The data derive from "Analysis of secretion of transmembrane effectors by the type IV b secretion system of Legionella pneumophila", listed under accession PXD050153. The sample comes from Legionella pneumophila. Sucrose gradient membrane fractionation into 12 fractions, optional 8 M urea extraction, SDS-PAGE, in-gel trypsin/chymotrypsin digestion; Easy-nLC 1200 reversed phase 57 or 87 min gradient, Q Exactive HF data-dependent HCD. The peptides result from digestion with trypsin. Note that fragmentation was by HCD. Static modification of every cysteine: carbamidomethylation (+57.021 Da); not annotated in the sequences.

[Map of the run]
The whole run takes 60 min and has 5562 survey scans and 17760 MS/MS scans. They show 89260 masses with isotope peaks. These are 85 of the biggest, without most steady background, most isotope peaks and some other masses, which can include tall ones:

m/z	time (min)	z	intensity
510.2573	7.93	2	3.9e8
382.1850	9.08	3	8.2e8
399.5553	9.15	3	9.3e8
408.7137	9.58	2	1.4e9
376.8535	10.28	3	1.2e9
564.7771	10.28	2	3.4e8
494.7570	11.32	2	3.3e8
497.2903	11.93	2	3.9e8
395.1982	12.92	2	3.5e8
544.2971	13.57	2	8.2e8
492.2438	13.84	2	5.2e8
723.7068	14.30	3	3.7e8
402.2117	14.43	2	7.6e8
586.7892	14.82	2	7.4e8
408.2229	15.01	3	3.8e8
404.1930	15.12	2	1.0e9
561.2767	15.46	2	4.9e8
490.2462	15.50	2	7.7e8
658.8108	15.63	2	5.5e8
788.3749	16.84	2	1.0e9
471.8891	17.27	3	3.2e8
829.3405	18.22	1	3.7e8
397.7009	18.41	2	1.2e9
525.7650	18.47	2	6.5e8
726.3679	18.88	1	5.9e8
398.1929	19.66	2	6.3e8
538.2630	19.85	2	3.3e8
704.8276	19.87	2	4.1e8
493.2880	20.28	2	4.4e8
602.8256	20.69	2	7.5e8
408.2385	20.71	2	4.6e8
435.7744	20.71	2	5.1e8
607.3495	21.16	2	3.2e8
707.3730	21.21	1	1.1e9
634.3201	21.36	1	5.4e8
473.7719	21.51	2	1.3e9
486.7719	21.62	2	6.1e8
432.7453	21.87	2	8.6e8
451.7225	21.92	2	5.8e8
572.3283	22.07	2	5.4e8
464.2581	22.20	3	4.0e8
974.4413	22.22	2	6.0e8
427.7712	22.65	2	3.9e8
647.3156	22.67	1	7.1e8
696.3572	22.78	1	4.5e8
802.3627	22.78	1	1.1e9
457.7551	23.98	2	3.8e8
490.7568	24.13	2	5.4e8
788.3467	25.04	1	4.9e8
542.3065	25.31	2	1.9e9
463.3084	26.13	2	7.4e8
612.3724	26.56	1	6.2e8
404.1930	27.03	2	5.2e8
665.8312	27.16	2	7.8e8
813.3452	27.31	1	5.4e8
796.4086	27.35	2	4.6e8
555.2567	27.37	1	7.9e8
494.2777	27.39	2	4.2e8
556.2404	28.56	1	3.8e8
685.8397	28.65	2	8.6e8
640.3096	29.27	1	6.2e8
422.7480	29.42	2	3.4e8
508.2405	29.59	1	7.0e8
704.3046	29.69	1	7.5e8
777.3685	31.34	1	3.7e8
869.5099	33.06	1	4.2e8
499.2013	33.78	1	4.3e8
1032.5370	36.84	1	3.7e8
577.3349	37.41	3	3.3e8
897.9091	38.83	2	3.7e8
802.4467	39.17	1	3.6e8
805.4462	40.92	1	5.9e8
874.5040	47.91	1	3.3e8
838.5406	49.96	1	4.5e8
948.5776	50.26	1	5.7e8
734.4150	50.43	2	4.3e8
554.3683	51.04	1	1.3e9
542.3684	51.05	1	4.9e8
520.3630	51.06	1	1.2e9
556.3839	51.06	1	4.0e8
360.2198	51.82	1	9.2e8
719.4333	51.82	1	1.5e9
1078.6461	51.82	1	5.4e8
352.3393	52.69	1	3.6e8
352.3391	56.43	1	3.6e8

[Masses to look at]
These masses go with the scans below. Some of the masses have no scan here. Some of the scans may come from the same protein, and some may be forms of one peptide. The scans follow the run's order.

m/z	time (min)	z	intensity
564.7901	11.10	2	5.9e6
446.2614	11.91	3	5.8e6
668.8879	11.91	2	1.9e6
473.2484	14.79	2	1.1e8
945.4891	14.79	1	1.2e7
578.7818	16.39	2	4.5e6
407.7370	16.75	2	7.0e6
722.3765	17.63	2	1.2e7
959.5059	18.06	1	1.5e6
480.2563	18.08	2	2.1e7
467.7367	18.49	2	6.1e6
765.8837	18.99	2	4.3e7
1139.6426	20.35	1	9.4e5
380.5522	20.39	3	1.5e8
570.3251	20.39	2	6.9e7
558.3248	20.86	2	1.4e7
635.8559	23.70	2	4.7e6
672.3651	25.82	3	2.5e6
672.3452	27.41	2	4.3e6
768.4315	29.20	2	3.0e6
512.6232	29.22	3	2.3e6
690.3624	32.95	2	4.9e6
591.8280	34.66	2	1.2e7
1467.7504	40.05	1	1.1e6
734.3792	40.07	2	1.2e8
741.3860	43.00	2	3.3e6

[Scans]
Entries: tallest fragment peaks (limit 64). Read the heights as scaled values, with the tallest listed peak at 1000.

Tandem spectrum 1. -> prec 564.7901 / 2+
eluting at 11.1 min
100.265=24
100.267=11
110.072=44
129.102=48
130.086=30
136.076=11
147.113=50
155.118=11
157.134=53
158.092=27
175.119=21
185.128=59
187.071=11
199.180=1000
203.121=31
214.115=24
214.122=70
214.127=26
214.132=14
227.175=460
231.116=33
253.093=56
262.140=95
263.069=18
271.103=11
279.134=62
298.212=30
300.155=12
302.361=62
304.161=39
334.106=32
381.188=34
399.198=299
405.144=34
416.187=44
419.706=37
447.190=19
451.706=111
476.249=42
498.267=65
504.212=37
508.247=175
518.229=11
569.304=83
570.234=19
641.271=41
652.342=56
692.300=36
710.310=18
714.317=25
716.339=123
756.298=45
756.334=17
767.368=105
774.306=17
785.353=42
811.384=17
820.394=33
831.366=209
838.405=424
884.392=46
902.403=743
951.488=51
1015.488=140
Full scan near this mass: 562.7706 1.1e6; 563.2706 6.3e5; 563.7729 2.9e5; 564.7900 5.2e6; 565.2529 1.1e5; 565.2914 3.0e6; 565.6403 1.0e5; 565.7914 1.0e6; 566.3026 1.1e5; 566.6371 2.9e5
Fragment assignments: y1 = 147.113 | y2 = 262.140 | y3 = 399.198 | y4 = 498.267 | y5 = 569.304 | y6 = 716.339 | y7 = 831.366 | y7++ = 416.187 | y8 = 902.403 | y8++ = 451.706 | y9 = 1015.488 | y9++ = 508.247 | b2 = 227.175 | b3 = 298.212 | y1-H2O = 129.102 | y1-NH3 = 130.086 | y3-H2O = 381.188 | y6-CH4SO = 652.342 | y7-CH4SO = 767.368 | y8-CH4SO = 838.405 | y8-H2O = 884.392 | y8-CH4SO++ = 419.706 | y9-CH4SO = 951.488 | y9-CH4SO++ = 476.249 | a2 = 199.180 | internal LA-CO = 157.134 | internal LA = 185.128 | internal AD = 187.071 | internal HD = 253.093 | internal DM[Oxidation] = 263.069 | internal LAD = 300.155 | internal ADM[Oxidation] = 334.106 | internal ADM[Oxidation]A = 405.144 | internal LADM[Oxidation] = 447.190 | Imm-H = 110.072
Best hit: ILADM[Oxidation]AVHDK, probability 0.99
From: Large ribosomal subunit protein bL20 (rplT, Q5ZS07)

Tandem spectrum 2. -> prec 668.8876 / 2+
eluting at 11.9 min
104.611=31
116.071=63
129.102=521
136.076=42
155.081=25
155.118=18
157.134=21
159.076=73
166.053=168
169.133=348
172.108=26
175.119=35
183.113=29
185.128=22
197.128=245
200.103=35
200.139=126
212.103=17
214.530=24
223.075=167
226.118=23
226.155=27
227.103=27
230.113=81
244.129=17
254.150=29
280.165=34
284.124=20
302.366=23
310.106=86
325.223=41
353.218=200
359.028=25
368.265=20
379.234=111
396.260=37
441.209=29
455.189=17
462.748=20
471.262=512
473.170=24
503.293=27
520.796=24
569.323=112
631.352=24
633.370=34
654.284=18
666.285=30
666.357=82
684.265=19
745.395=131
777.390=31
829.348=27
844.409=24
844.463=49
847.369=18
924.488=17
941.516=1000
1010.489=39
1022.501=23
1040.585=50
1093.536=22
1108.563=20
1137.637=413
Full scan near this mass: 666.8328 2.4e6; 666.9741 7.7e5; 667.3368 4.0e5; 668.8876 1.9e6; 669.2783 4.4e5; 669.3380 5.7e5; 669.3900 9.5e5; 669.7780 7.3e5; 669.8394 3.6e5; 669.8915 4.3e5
Fragment assignments: y1 = 175.119 | y4 = 503.293 | y5 = 631.352 | y6 = 745.395 | y7 = 844.463 | y8 = 941.516 | y8++ = 471.262 | y9 = 1040.585 | y9++ = 520.796 | y10 = 1137.637 | y10++ = 569.323 | y11++ = 633.370 | b2 = 200.139 | b4 = 396.260 | y8-NH3 = 924.488 | y8-NH3++ = 462.748 | b2-NH3 = 183.113 | b3-NH3 = 280.165 | b4-NH3 = 379.234 | a4 = 368.265 | internal PV-CO = 169.133 | internal PV = 197.128 | internal KP = 226.155 | internal KPV = 325.223
Best hit: AKPVPVNQSQLR, probability 0.99
From: Site-2 protease family protein (I8Y58_000471, A0A378K3G5)

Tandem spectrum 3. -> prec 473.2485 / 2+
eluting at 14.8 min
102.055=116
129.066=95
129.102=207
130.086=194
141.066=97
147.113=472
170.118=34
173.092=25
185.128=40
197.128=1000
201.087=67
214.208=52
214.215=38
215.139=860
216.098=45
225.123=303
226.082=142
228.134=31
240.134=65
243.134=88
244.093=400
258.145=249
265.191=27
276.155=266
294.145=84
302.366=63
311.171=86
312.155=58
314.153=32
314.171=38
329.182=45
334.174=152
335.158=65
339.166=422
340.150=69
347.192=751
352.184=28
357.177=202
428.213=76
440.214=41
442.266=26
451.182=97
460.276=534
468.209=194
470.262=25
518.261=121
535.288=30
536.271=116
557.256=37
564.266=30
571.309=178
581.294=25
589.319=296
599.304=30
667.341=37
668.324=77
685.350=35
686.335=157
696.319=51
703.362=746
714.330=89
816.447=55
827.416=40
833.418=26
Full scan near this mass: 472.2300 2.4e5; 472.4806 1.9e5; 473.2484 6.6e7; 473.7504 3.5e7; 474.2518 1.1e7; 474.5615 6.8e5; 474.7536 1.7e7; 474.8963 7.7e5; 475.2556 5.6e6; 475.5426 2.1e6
Fragment assignments: y1 = 147.113 | y2 = 276.155 | y3 = 347.192 | y4 = 460.276 | y5 = 589.319 | y6 = 703.362 | y6++ = 352.184 | y7 = 816.447 | b2 = 243.134 | b3 = 357.177 | b5 = 599.304 | y1-H2O = 129.102 | y1-NH3 = 130.086 | y2-H2O = 258.145 | y4-H2O = 442.266 | y5-H2O = 571.309 | y6-H2O = 685.350 | y6-NH3 = 686.335 | b2-H2O = 225.123 | b3-H2O = 339.166 | b3-NH3 = 340.150 | b4-H2O = 468.209 | b5-H2O = 581.294 | a1 = 102.055 | a2 = 215.139 | a3 = 329.182 | internal AE-CO = 173.092 | internal LA = 185.128 | internal AE = 201.087 | internal NE-CO = 216.098 | internal NE-H2O = 226.082 | internal LN = 228.134 | internal NE = 244.093 | internal ELA = 314.171 | internal NELA = 428.213 | internal LNEL = 470.262
Best hit: ELNELAEK, probability 0.99
From: Universal stress protein (uspA, A0A130PQU0)

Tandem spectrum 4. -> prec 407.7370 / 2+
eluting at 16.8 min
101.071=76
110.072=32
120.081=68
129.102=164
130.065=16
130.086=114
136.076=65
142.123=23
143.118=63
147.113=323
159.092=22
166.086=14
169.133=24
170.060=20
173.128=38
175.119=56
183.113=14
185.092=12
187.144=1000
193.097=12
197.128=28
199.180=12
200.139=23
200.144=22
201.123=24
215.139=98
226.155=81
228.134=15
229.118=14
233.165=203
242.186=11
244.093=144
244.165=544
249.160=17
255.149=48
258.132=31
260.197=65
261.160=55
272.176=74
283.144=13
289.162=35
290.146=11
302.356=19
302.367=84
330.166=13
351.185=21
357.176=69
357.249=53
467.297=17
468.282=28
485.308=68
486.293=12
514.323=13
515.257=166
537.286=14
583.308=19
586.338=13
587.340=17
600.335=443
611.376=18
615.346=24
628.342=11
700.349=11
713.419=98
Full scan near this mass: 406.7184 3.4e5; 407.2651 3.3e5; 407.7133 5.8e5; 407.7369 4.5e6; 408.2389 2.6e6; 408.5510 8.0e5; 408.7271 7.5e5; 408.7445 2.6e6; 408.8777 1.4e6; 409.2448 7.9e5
Fragment assignments: y1 = 147.113 | y2 = 244.165 | y3 = 357.249 | y4 = 485.308 | y5 = 600.335 | y6 = 713.419 | b2 = 215.139 | b3 = 330.166 | y1-H2O = 129.102 | y1-NH3 = 130.086 | y2-H2O = 226.155 | y4-H2O = 467.297 | y4-NH3 = 468.282 | y5-NH3 = 583.308 | b2-H2O = 197.128 | a2 = 187.144 | internal LD-CO = 201.123 | internal LD = 229.118 | internal DQ = 244.093 | internal LDQ = 357.176 | Imm-Q = 101.071
Best hit: TLDQLPK, probability 0.99
From: ABC transporter substrate-binding protein (JBJ86_08455, A0AAN5T0S6)

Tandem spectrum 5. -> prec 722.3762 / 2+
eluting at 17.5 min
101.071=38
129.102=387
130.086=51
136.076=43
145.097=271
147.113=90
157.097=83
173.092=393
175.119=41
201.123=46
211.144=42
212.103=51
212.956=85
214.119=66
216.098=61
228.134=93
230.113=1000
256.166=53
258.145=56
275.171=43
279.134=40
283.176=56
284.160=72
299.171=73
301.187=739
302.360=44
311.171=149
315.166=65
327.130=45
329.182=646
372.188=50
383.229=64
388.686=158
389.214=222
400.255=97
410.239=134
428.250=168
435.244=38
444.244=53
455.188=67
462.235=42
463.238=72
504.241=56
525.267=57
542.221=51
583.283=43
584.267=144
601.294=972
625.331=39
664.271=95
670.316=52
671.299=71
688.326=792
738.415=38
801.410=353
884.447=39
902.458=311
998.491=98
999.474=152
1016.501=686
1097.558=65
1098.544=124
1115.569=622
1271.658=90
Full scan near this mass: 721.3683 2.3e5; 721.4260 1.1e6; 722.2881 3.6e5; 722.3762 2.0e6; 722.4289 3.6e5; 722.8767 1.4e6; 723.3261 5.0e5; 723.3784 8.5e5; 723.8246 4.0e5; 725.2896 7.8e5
Fragment assignments: y1 = 147.113 | y2 = 275.171 | y3 = 389.214 | y4 = 504.241 | y5 = 601.294 | y6 = 688.326 | y7 = 801.410 | y8 = 902.458 | y9 = 1016.501 | y10 = 1115.569 | y12 = 1271.658 | b2 = 173.092 | b3 = 230.113 | b4 = 329.182 | b5 = 428.250 | y1-H2O = 129.102 | y1-NH3 = 130.086 | y2-NH3 = 258.145 | y3-NH3 = 372.188 | y5-H2O = 583.283 | y5-NH3 = 584.267 | y6-H2O = 670.316 | y6-NH3 = 671.299 | y8-H2O = 884.447 | y9-H2O = 998.491 | y9-NH3 = 999.474 | y10-H2O = 1097.558 | y10-NH3 = 1098.544 | b3-H2O = 212.103 | b4-H2O = 311.171 | b5-H2O = 410.239 | b6-NH3 = 525.267 | b7-H2O = 625.331 | b8-H2O = 738.415 | a2 = 145.097 | a4 = 301.187 | a5 = 400.255 | internal GV = 157.097 | internal LS = 201.123 | internal VN = 214.119 | internal NT = 216.098 | internal AGV = 228.134 | internal GVV = 256.166 | internal VNT = 315.166 | internal PDN = 327.130 | internal PDNQ = 455.188 | Imm-Q = 101.071
Best hit: TAGVVNTLSPDNQK, probability 0.99
From: Dot/Icm T4SS effector PpeB (ppeB, A0A128U062)

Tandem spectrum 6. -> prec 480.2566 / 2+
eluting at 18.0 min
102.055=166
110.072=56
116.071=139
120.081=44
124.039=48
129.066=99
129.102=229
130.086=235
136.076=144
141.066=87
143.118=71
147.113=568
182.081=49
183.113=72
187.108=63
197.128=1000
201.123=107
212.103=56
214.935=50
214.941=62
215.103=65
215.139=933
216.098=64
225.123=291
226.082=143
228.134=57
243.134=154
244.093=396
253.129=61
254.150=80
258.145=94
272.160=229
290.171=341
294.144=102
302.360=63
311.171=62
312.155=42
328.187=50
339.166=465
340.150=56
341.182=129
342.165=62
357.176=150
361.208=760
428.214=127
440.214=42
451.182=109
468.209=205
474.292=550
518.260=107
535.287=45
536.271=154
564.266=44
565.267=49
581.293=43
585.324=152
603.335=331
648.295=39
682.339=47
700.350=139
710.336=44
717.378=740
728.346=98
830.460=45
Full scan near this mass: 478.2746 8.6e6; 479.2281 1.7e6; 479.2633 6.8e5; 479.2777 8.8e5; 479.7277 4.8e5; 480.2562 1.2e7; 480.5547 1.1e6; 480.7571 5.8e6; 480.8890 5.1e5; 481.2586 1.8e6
Relative to scan 3, the neutral mass is about 14.02 Da heavier. Shared peaks include scan 3's b2, b3 and y1. Moved by the same mass: scan 3's y2 to 290.171, y3 to 361.208, y4 to 474.292, y5 to 603.335, y6 to 717.378.
Fragment assignments: y1 = 147.113 | y2 = 290.171 | y3 = 361.208 | y4 = 474.292 | y5 = 603.335 | y6 = 717.378 | y7 = 830.460 | b2 = 243.134 | b3 = 357.176 | y1-H2O = 129.102 | y1-NH3 = 130.086 | y2-H2O = 272.160 | y5-H2O = 585.324 | y6-NH3 = 700.350 | b2-H2O = 225.123 | b3-H2O = 339.166 | b3-NH3 = 340.150 | b4-H2O = 468.209 | b5-H2O = 581.293 | a1 = 102.055 | a2 = 215.139 | internal AE[Methyl]-CO = 187.108 | internal AE[Methyl] = 215.103 | internal NE-CO = 216.098 | internal NE-H2O = 226.082 | internal LN = 228.134 | internal NE = 244.093 | internal LAE[Methyl] = 328.187 | internal NELA = 428.214
Best hit: ELNELAE[Methyl]K, probability 0.90
From: Universal stress protein (uspA, A0A130PQU0)

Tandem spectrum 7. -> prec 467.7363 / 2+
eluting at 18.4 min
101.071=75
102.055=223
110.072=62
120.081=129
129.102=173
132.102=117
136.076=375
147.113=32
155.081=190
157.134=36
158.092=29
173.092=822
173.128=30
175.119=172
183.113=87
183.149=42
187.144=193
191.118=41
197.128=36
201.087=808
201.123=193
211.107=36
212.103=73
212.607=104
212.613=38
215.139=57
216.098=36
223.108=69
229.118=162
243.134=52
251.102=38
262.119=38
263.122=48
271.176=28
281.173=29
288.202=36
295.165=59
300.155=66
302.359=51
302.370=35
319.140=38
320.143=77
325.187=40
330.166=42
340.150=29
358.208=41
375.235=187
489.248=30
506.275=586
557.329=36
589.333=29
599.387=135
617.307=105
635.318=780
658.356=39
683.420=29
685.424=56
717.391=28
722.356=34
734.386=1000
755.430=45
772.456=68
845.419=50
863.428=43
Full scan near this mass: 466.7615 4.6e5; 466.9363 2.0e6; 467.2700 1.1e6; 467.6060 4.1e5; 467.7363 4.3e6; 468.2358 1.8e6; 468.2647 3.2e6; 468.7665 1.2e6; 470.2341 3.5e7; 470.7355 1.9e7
Fragment assignments: y1 = 175.119 | y2 = 288.202 | y3 = 375.235 | y4 = 506.275 | y5 = 635.318 | y6 = 734.386 | y7 = 863.428 | b2 = 201.087 | b3 = 300.155 | y1-NH3 = 158.092 | y2-NH3 = 271.176 | y3-NH3 = 358.208 | y4-NH3 = 489.248 | y5-H2O = 617.307 | y7-H2O = 845.419 | a2 = 173.092 | internal SI-CO = 173.128 | internal SI-H2O = 183.113 | internal SI = 201.123 | internal EV-H2O = 211.107 | internal EV = 229.118 | Imm-E = 102.055
Best hit: AEVEMSIR, probability 0.99
From: Universal stress protein (uspA, A0A130PQU0)

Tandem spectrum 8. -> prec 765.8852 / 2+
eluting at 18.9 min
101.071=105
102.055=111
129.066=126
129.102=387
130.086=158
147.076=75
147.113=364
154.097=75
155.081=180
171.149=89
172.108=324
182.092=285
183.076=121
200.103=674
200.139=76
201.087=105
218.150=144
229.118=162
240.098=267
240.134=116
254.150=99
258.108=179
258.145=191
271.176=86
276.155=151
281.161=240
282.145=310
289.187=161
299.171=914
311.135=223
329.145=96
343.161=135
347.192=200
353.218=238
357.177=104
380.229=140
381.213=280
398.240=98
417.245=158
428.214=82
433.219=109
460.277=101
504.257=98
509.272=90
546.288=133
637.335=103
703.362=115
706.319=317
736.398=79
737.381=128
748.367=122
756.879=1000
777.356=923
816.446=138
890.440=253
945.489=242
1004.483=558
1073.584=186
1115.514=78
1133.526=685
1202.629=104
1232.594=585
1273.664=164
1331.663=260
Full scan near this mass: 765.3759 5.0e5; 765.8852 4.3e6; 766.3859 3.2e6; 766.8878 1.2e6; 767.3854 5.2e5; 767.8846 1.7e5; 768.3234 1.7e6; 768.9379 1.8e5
Relative to scan 3, this peptide measures about 585.27 Da heavier. Shared peaks include scan 3's y1, y2, y3, y4, y6 and y7.
Fragment assignments: y1 = 147.113 | y2 = 276.155 | y3 = 347.192 | y4 = 460.277 | y6 = 703.362 | y7 = 816.446 | y8 = 945.489 | y9 = 1073.584 | y10 = 1202.629 | y11 = 1273.664 | y11++ = 637.335 | b2 = 258.108 | b3 = 329.145 | y1-H2O = 129.102 | y1-NH3 = 130.086 | y2-H2O = 258.145 | b2-H2O = 240.098 | b3-H2O = 311.135 | a1 = 102.055 | precursor-H2O++ = 756.879 | internal ELN = 357.177 | internal NELA = 428.214 | Imm-Q = 101.071
Best hit: EQAEKELNELAEK, probability 0.99
From: Universal stress protein (uspA, A0A130PQU0)

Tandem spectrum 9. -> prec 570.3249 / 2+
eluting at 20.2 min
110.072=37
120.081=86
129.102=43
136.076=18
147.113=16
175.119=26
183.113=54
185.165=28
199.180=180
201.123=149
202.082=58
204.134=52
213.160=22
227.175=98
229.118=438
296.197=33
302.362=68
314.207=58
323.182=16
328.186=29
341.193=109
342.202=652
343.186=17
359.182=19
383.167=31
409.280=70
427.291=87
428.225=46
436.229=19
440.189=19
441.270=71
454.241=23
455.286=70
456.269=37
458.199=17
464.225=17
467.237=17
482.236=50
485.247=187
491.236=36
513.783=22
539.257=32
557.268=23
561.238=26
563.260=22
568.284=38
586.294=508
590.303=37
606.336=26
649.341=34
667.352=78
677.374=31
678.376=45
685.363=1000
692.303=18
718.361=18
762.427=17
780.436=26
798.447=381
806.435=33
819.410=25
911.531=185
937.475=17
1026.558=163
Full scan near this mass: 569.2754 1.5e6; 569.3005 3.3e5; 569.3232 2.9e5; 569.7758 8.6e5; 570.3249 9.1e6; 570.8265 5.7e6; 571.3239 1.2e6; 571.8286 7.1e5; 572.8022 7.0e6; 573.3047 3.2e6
Fragment assignments: y1 = 147.113 | y2 = 204.134 | y3 = 341.193 | y4 = 428.225 | y5 = 485.247 | y6 = 586.294 | y7 = 685.363 | y7++ = 343.186 | y8 = 798.447 | y9 = 911.531 | y9++ = 456.269 | y10 = 1026.558 | y10++ = 513.783 | b2 = 229.118 | b3 = 342.202 | b4 = 455.286 | y1-H2O = 129.102 | y3-H2O = 323.182 | y5-H2O = 467.237 | y6-H2O = 568.284 | y7-H2O = 667.352 | y8-H2O = 780.436 | a2 = 201.123 | a3 = 314.207 | a4 = 427.291 | internal IV-CO = 185.165 | internal LI-CO = 199.180 | internal IV = 213.160 | internal LI = 227.175 | internal TGSH = 383.167 | internal DLIV = 441.270 | Imm-H = 110.072
Best hit: IDLIVTGSHGK, probability 0.99
From: Universal stress protein (uspA, A0A130PQU0)

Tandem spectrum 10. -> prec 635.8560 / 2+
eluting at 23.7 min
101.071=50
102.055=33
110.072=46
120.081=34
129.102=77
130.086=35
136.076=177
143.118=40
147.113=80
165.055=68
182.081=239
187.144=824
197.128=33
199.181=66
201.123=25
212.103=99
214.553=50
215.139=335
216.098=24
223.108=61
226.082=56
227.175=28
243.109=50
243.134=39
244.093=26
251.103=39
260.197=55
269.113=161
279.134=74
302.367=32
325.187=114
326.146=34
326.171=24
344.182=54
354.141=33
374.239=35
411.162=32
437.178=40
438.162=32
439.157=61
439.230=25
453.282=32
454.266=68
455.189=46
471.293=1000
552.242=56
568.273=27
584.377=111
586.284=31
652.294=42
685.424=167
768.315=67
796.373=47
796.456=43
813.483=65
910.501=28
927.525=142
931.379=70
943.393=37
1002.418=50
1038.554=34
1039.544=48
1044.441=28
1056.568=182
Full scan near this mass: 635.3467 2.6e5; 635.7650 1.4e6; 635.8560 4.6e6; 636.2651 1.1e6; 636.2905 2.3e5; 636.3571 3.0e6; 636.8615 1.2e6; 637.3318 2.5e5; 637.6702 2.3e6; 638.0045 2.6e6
Fragment assignments: y1 = 147.113 | y2 = 260.197 | y3 = 374.239 | y4 = 471.293 | y5 = 584.377 | y6 = 685.424 | y7 = 813.483 | y8 = 927.525 | y9 = 1056.568 | b2 = 215.139 | b3 = 344.182 | b5 = 586.284 | y1-H2O = 129.102 | y1-NH3 = 130.086 | y4-H2O = 453.282 | y4-NH3 = 454.266 | y7-NH3 = 796.456 | y8-NH3 = 910.501 | y9-H2O = 1038.554 | y9-NH3 = 1039.544 | b2-H2O = 197.128 | b3-H2O = 326.171 | b5-H2O = 568.273 | a2 = 187.144 | internal PN = 212.103 | internal EN-CO = 216.098 | internal EN-H2O = 226.082 | internal NQ = 243.109 | internal LE = 243.134 | internal EN = 244.093 | internal IPN = 325.187 | Imm-Q = 101.071 | Imm-E = 102.055
Best hit: TLENQTIPNLK, probability 0.99
From: Dot/Icm T4SS effector PpeB (ppeB, A0A128U062)

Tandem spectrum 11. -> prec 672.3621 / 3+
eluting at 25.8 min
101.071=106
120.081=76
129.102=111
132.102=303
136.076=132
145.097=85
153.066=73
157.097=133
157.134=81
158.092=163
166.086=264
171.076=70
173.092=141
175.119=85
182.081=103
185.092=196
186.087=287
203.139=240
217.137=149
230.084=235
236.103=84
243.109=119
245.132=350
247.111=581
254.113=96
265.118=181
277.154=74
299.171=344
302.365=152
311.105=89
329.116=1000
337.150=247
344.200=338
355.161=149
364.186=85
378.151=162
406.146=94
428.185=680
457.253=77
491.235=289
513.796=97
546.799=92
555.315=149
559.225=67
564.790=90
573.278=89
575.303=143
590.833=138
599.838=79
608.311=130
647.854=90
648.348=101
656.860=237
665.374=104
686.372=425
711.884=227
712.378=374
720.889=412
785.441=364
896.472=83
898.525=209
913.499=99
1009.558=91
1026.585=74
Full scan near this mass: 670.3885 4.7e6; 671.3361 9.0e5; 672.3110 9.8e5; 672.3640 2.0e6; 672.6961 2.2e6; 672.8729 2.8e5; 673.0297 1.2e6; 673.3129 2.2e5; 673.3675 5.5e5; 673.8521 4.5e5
Fragment assignments: y1 = 132.102 | y2 = 203.139 | y6 = 575.303 | b8 = 913.499 | b8++ = 457.253 | b9 = 1026.585 | b9++ = 513.796 | b11++ = 599.838 | b12++ = 656.860 | b13++ = 720.889 | b8-NH3 = 896.472 | b9-NH3 = 1009.558 | b10-H2O++ = 555.315 | b11-H2O++ = 590.833 | b12-H2O++ = 647.854 | b12-NH3++ = 648.348 | b13-H2O++ = 711.884 | b13-NH3++ = 712.378 | a1 = 101.071
Best hit: QQVHHLGIITANQPSSTAL, probability 0.90
From: ABC transporter substrate-binding protein (JBJ86_08455, A0AAN5T0S6)

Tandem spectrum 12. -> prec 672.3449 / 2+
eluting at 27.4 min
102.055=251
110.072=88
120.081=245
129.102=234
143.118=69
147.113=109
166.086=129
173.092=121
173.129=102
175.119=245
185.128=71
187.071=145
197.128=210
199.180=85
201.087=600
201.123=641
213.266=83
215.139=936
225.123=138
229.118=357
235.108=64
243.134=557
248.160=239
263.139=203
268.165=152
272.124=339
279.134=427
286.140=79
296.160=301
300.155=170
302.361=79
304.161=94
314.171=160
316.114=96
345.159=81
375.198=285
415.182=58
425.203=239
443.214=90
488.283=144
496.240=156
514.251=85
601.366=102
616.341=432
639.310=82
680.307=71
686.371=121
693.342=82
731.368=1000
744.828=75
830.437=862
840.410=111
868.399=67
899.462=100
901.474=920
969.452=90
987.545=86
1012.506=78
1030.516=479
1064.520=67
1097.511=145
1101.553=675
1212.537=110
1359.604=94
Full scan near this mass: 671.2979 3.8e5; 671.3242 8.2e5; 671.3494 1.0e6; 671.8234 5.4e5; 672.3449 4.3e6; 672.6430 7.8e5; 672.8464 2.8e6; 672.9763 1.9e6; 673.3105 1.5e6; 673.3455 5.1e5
Fragment assignments: y1 = 175.119 | y2 = 304.161 | y3 = 375.198 | y4 = 488.283 | y5 = 616.341 | y6 = 731.368 | y7 = 830.437 | y8 = 901.474 | y9 = 1030.516 | y10 = 1101.553 | b2 = 243.134 | b3 = 314.171 | b4 = 443.214 | b5 = 514.251 | y9-H2O = 1012.506 | b2-H2O = 225.123 | b3-H2O = 296.160 | b4-H2O = 425.203 | b5-H2O = 496.240 | a1 = 102.055 | a2 = 215.139 | internal AE-CO = 173.092 | internal LA = 185.128 | internal AE = 201.087 | internal AEA = 272.124 | internal EAV = 300.155
Best hit: ELAEAVDQIAER, probability 0.99
From: DNA starvation/stationary phase protection protein (dps, A0A129F132)
Apparently also in the isolation window: VEGEIEFDGAEFSKDDTK, charge 3, m/z 672.64; its peaks: y1 = 147.113 | b2 = 229.118 | y2 = 248.160 | b3 = 286.140 | b4 = 415.182 | y6 = 693.342 | y7 = 840.410 | y8 = 969.452 | y10 = 1097.511 | y11 = 1212.537 | y12 = 1359.604

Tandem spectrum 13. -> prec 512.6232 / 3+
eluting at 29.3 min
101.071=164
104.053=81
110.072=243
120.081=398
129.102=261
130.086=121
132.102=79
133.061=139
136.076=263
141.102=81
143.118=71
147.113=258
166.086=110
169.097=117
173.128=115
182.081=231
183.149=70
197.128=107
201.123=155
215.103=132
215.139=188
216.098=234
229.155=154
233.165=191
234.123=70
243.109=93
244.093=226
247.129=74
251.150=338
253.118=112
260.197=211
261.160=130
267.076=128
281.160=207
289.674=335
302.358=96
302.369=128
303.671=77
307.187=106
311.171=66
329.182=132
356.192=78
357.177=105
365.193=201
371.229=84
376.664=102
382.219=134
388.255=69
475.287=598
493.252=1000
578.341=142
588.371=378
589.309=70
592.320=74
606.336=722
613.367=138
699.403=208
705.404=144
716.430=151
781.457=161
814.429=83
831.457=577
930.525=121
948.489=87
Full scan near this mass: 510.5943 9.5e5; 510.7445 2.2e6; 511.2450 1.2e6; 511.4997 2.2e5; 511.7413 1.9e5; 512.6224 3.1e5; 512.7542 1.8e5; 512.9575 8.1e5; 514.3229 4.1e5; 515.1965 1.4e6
Fragment assignments: y1 = 147.113 | y2 = 260.197 | y3 = 388.255 | y4 = 475.287 | y5 = 588.371 | y6 = 716.430 | y7 = 831.457 | y8 = 930.525 | b2 = 251.150 | b3 = 365.193 | b4 = 493.252 | b4++ = 247.129 | b5 = 606.336 | b5++ = 303.671 | b6 = 705.404 | b8 = 948.489 | y1-H2O = 129.102 | y1-NH3 = 130.086 | y3-NH3 = 371.229 | y6-NH3 = 699.403 | y7-NH3 = 814.429 | b5-NH3 = 589.309 | a5 = 578.341 | internal LS-CO = 173.128 | internal LS = 201.123 | internal VD = 215.103 | internal SQ = 216.098 | internal NQ = 243.109 | internal DQ = 244.093 | internal QLS-H2O = 311.171 | internal QLS = 329.182 | internal NQI = 356.192 | internal DQL = 357.177 | Imm-Q = 101.071 | Imm-H = 110.072
Best hit: IHNQIVDQLSQIK, probability 0.99
From: Dot/Icm T4SS effector PpeB (ppeB, A0A128U062)

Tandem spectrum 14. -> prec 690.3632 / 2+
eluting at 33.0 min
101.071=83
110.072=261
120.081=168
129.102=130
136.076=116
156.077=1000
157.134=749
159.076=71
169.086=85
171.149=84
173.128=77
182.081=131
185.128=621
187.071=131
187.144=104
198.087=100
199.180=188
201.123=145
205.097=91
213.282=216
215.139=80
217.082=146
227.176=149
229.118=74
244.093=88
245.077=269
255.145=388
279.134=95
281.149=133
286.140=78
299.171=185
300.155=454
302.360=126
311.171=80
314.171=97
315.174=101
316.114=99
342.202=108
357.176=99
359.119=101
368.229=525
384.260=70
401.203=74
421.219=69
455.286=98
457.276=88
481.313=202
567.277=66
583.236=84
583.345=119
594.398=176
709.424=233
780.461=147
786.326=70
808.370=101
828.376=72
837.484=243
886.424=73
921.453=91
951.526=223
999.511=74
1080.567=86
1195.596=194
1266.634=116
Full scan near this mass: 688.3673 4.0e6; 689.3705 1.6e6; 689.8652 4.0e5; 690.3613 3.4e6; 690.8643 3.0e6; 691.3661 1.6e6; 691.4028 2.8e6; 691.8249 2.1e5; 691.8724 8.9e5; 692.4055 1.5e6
Fragment assignments: y1 = 156.077 | y2 = 255.145 | y3 = 368.229 | y4 = 481.313 | y5 = 594.398 | y6 = 709.424 | y7 = 780.461 | y8 = 837.484 | y9 = 951.526 | y10 = 1080.567 | y11 = 1195.596 | y12 = 1266.634 | b2 = 185.128 | b3 = 300.155 | b8 = 786.326 | b6-NH3 = 583.236 | a2 = 157.134 | internal AD-CO = 159.076 | internal AD = 187.071 | internal LI-CO = 199.180 | internal DL-CO = 201.123 | internal DE-CO = 217.082 | internal LI = 227.176 | internal DL = 229.118 | internal EN = 244.093 | internal DE = 245.077 | internal ADE = 316.114 | internal DLI = 342.202 | internal GADL = 357.176 | internal DEN = 359.119 | internal DLIL = 455.286 | Imm-H = 110.072
Best hit: IADENGADLILVH, probability 0.99
From: Universal stress protein (uspA, A0A130PQU0)

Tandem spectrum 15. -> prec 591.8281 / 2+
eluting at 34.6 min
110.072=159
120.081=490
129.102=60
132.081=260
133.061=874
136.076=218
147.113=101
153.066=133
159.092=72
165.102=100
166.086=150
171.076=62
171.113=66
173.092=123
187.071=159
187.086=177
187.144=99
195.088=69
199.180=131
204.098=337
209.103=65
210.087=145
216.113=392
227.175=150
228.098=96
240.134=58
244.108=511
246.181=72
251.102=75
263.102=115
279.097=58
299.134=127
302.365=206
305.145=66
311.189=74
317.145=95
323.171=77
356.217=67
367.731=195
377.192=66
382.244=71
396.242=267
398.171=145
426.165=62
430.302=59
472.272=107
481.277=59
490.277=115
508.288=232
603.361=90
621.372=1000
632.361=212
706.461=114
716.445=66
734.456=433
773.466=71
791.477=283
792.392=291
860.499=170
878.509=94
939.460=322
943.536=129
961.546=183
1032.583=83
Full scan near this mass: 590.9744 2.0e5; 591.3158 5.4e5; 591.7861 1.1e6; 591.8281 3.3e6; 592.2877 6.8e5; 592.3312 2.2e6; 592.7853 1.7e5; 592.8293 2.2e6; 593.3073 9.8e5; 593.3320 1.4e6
Fragment assignments: y1 = 133.061 | y2 = 204.098 | y3 = 305.145 | b2 = 195.088 | b5 = 508.288 | b6 = 621.372 | b6++ = 311.189 | b7 = 734.456 | b7++ = 367.731 | b8 = 791.477 | b8++ = 396.242 | b9 = 878.509 | b10++ = 490.277 | y2-NH3 = 187.071 | b4-H2O = 377.192 | b6-H2O = 603.361 | b7-H2O = 716.445 | b8-H2O = 773.466 | b9-H2O = 860.499 | b10-H2O = 961.546 | b10-H2O++ = 481.277 | b11-H2O = 1032.583 | a7 = 706.461 | internal GL = 171.113 | internal TA = 173.092 | internal LL-CO = 199.180 | internal LL = 227.175 | internal GSTA = 317.145 | Imm-H = 110.072
Best hit: HGLSLLLGSTAN, probability 0.99
From: Universal stress protein (uspA, A0A130PQU0)

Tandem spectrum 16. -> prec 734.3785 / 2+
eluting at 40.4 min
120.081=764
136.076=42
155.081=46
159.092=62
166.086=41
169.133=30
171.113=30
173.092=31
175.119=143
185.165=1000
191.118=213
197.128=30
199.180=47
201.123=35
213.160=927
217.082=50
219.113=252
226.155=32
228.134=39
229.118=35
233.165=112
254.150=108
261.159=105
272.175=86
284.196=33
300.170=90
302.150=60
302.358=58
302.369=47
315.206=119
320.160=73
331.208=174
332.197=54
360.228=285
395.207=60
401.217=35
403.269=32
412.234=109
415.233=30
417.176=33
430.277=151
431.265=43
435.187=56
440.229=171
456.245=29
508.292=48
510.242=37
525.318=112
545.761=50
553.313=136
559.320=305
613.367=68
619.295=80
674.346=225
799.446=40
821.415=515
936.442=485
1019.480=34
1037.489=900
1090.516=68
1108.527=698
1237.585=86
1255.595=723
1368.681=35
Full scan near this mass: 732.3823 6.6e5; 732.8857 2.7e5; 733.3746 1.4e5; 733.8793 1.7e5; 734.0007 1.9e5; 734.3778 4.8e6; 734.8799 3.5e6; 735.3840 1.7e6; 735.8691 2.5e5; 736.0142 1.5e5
Fragment assignments: y1 = 175.119 | y3 = 331.208 | y4 = 430.277 | y5 = 559.320 | y6 = 674.346 | y7 = 821.415 | y8 = 936.442 | y9 = 1037.489 | y10 = 1108.527 | y11 = 1255.595 | y12 = 1368.681 | b2 = 213.160 | b3 = 360.228 | b4 = 431.265 | y9-H2O = 1019.480 | y9-H2O++ = 510.242 | y10-H2O = 1090.516 | y10-H2O++ = 545.761 | y11-H2O = 1237.585 | y11-H2O++ = 619.295 | a2 = 185.165 | a4 = 403.269 | internal AT-H2O = 155.081 | internal AT = 173.092 | internal FA-CO = 191.118 | internal EV-CO = 201.123 | internal TD = 217.082 | internal FA = 219.113 | internal EV = 229.118 | internal LF-CO = 233.165 | internal LF = 261.159 | internal FAT-H2O = 302.150 | internal FAT = 320.160 | internal LFA = 332.197 | internal FATD = 435.187 | Imm-F = 120.081
Best hit: VLFATDFDEVGVR, probability 0.99
From: Universal stress protein (uspA, A0A130PQU0)

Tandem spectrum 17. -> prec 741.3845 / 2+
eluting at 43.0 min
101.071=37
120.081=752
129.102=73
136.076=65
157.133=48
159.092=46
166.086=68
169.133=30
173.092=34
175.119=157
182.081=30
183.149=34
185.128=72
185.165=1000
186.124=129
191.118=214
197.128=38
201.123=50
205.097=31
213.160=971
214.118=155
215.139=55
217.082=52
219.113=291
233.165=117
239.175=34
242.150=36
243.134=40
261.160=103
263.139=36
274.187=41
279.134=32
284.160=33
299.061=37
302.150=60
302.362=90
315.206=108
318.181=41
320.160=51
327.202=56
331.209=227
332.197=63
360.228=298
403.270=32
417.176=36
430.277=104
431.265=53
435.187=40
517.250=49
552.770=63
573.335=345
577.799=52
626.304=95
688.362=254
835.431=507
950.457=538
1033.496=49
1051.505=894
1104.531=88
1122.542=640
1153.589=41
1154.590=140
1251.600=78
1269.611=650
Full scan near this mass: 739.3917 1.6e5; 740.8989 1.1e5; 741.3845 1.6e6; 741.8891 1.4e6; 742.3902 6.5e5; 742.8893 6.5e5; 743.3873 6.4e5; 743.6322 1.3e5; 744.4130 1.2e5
Compared with scan 16, the neutral mass is about 14.01 Da heavier. Shared peaks include scan 16's b2, b3, b4, y1, y3 and y4. Shifted by that mass: that scan's y5 to 573.335, y6 to 688.362, y7 to 835.431, y8 to 950.457, y9 to 1051.505.
Fragment assignments: y1 = 175.119 | y2 = 274.187 | y3 = 331.209 | y4 = 430.277 | y5 = 573.335 | y6 = 688.362 | y7 = 835.431 | y8 = 950.457 | y9 = 1051.505 | y10 = 1122.542 | y11 = 1269.611 | b2 = 213.160 | b3 = 360.228 | b4 = 431.265 | y9-H2O = 1033.496 | y9-H2O++ = 517.250 | y10-H2O = 1104.531 | y10-H2O++ = 552.770 | y11-H2O = 1251.600 | y11-H2O++ = 626.304 | a2 = 185.165 | a4 = 403.270 | internal AT = 173.092 | internal FA-CO = 191.118 | internal E[Methyl]V-CO = 215.139 | internal TD = 217.082 | internal FA = 219.113 | internal LF-CO = 233.165 | internal E[Methyl]V = 243.134 | internal LF = 261.160 | internal FAT-H2O = 302.150 | internal FAT = 320.160 | internal LFA = 332.197 | internal FATD = 435.187 | Imm-F = 120.081
Best hit: VLFATDFDE[Methyl]VGVR, probability 0.90
From: Universal stress protein (uspA, A0A130PQU0)

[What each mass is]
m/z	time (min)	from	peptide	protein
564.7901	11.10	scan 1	ILADM[Oxidation]AVHDK	rplT
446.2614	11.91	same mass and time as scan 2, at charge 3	AKPVPVNQSQLR	Site-2 protease family protein (A0A378K3G5)
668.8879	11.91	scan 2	AKPVPVNQSQLR	Site-2 protease family protein (A0A378K3G5)
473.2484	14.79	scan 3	ELNELAEK	uspA
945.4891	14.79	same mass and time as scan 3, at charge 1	ELNELAEK	uspA
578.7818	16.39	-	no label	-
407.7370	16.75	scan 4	TLDQLPK	ABC transporter substrate-binding protein (A0AAN5T0S6)
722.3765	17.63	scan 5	TAGVVNTLSPDNQK	ppeB
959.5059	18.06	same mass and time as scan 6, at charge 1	ELNELAE[Methyl]K	uspA
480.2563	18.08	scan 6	ELNELAE[Methyl]K	uspA
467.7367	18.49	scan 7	AEVEMSIR	uspA
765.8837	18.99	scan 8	EQAEKELNELAEK	uspA
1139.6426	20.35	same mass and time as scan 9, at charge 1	IDLIVTGSHGK	uspA
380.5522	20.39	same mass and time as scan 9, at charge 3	IDLIVTGSHGK	uspA
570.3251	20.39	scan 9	IDLIVTGSHGK	uspA
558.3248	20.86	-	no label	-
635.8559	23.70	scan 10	TLENQTIPNLK	ppeB
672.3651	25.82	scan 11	QQVHHLGIITANQPSSTAL	ABC transporter substrate-binding protein (A0AAN5T0S6)
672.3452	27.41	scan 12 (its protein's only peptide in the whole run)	ELAEAVDQIAER	dps (rests on one peptide)
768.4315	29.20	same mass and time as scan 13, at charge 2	IHNQIVDQLSQIK	ppeB
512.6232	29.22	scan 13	IHNQIVDQLSQIK	ppeB
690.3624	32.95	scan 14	IADENGADLILVH	uspA
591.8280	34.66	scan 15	HGLSLLLGSTAN	uspA
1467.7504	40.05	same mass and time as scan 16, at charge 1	VLFATDFDEVGVR	uspA
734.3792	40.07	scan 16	VLFATDFDEVGVR	uspA
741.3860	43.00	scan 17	VLFATDFDE[Methyl]VGVR	uspA

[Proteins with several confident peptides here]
- Scans 3, 6, 7, 8, 9, 14, 15, 16 and 17: 7 peptides of Universal stress protein (uspA, A0A130PQU0). These scans cover residues 5-17, 25-37, 54-74 and 102-124 of its 143 residues.
- Scans 4 and 11: 2 peptides of ABC transporter substrate-binding protein (JBJ86_08455, A0AAN5T0S6). These scans cover residues 103-109 and 187-205 of its 392 residues.
- Scans 5, 10 and 13: 3 peptides of Dot/Icm T4SS effector PpeB (ppeB, A0A128U062). These scans cover residues 42-54, 215-228 and 458-468 of its 546 residues.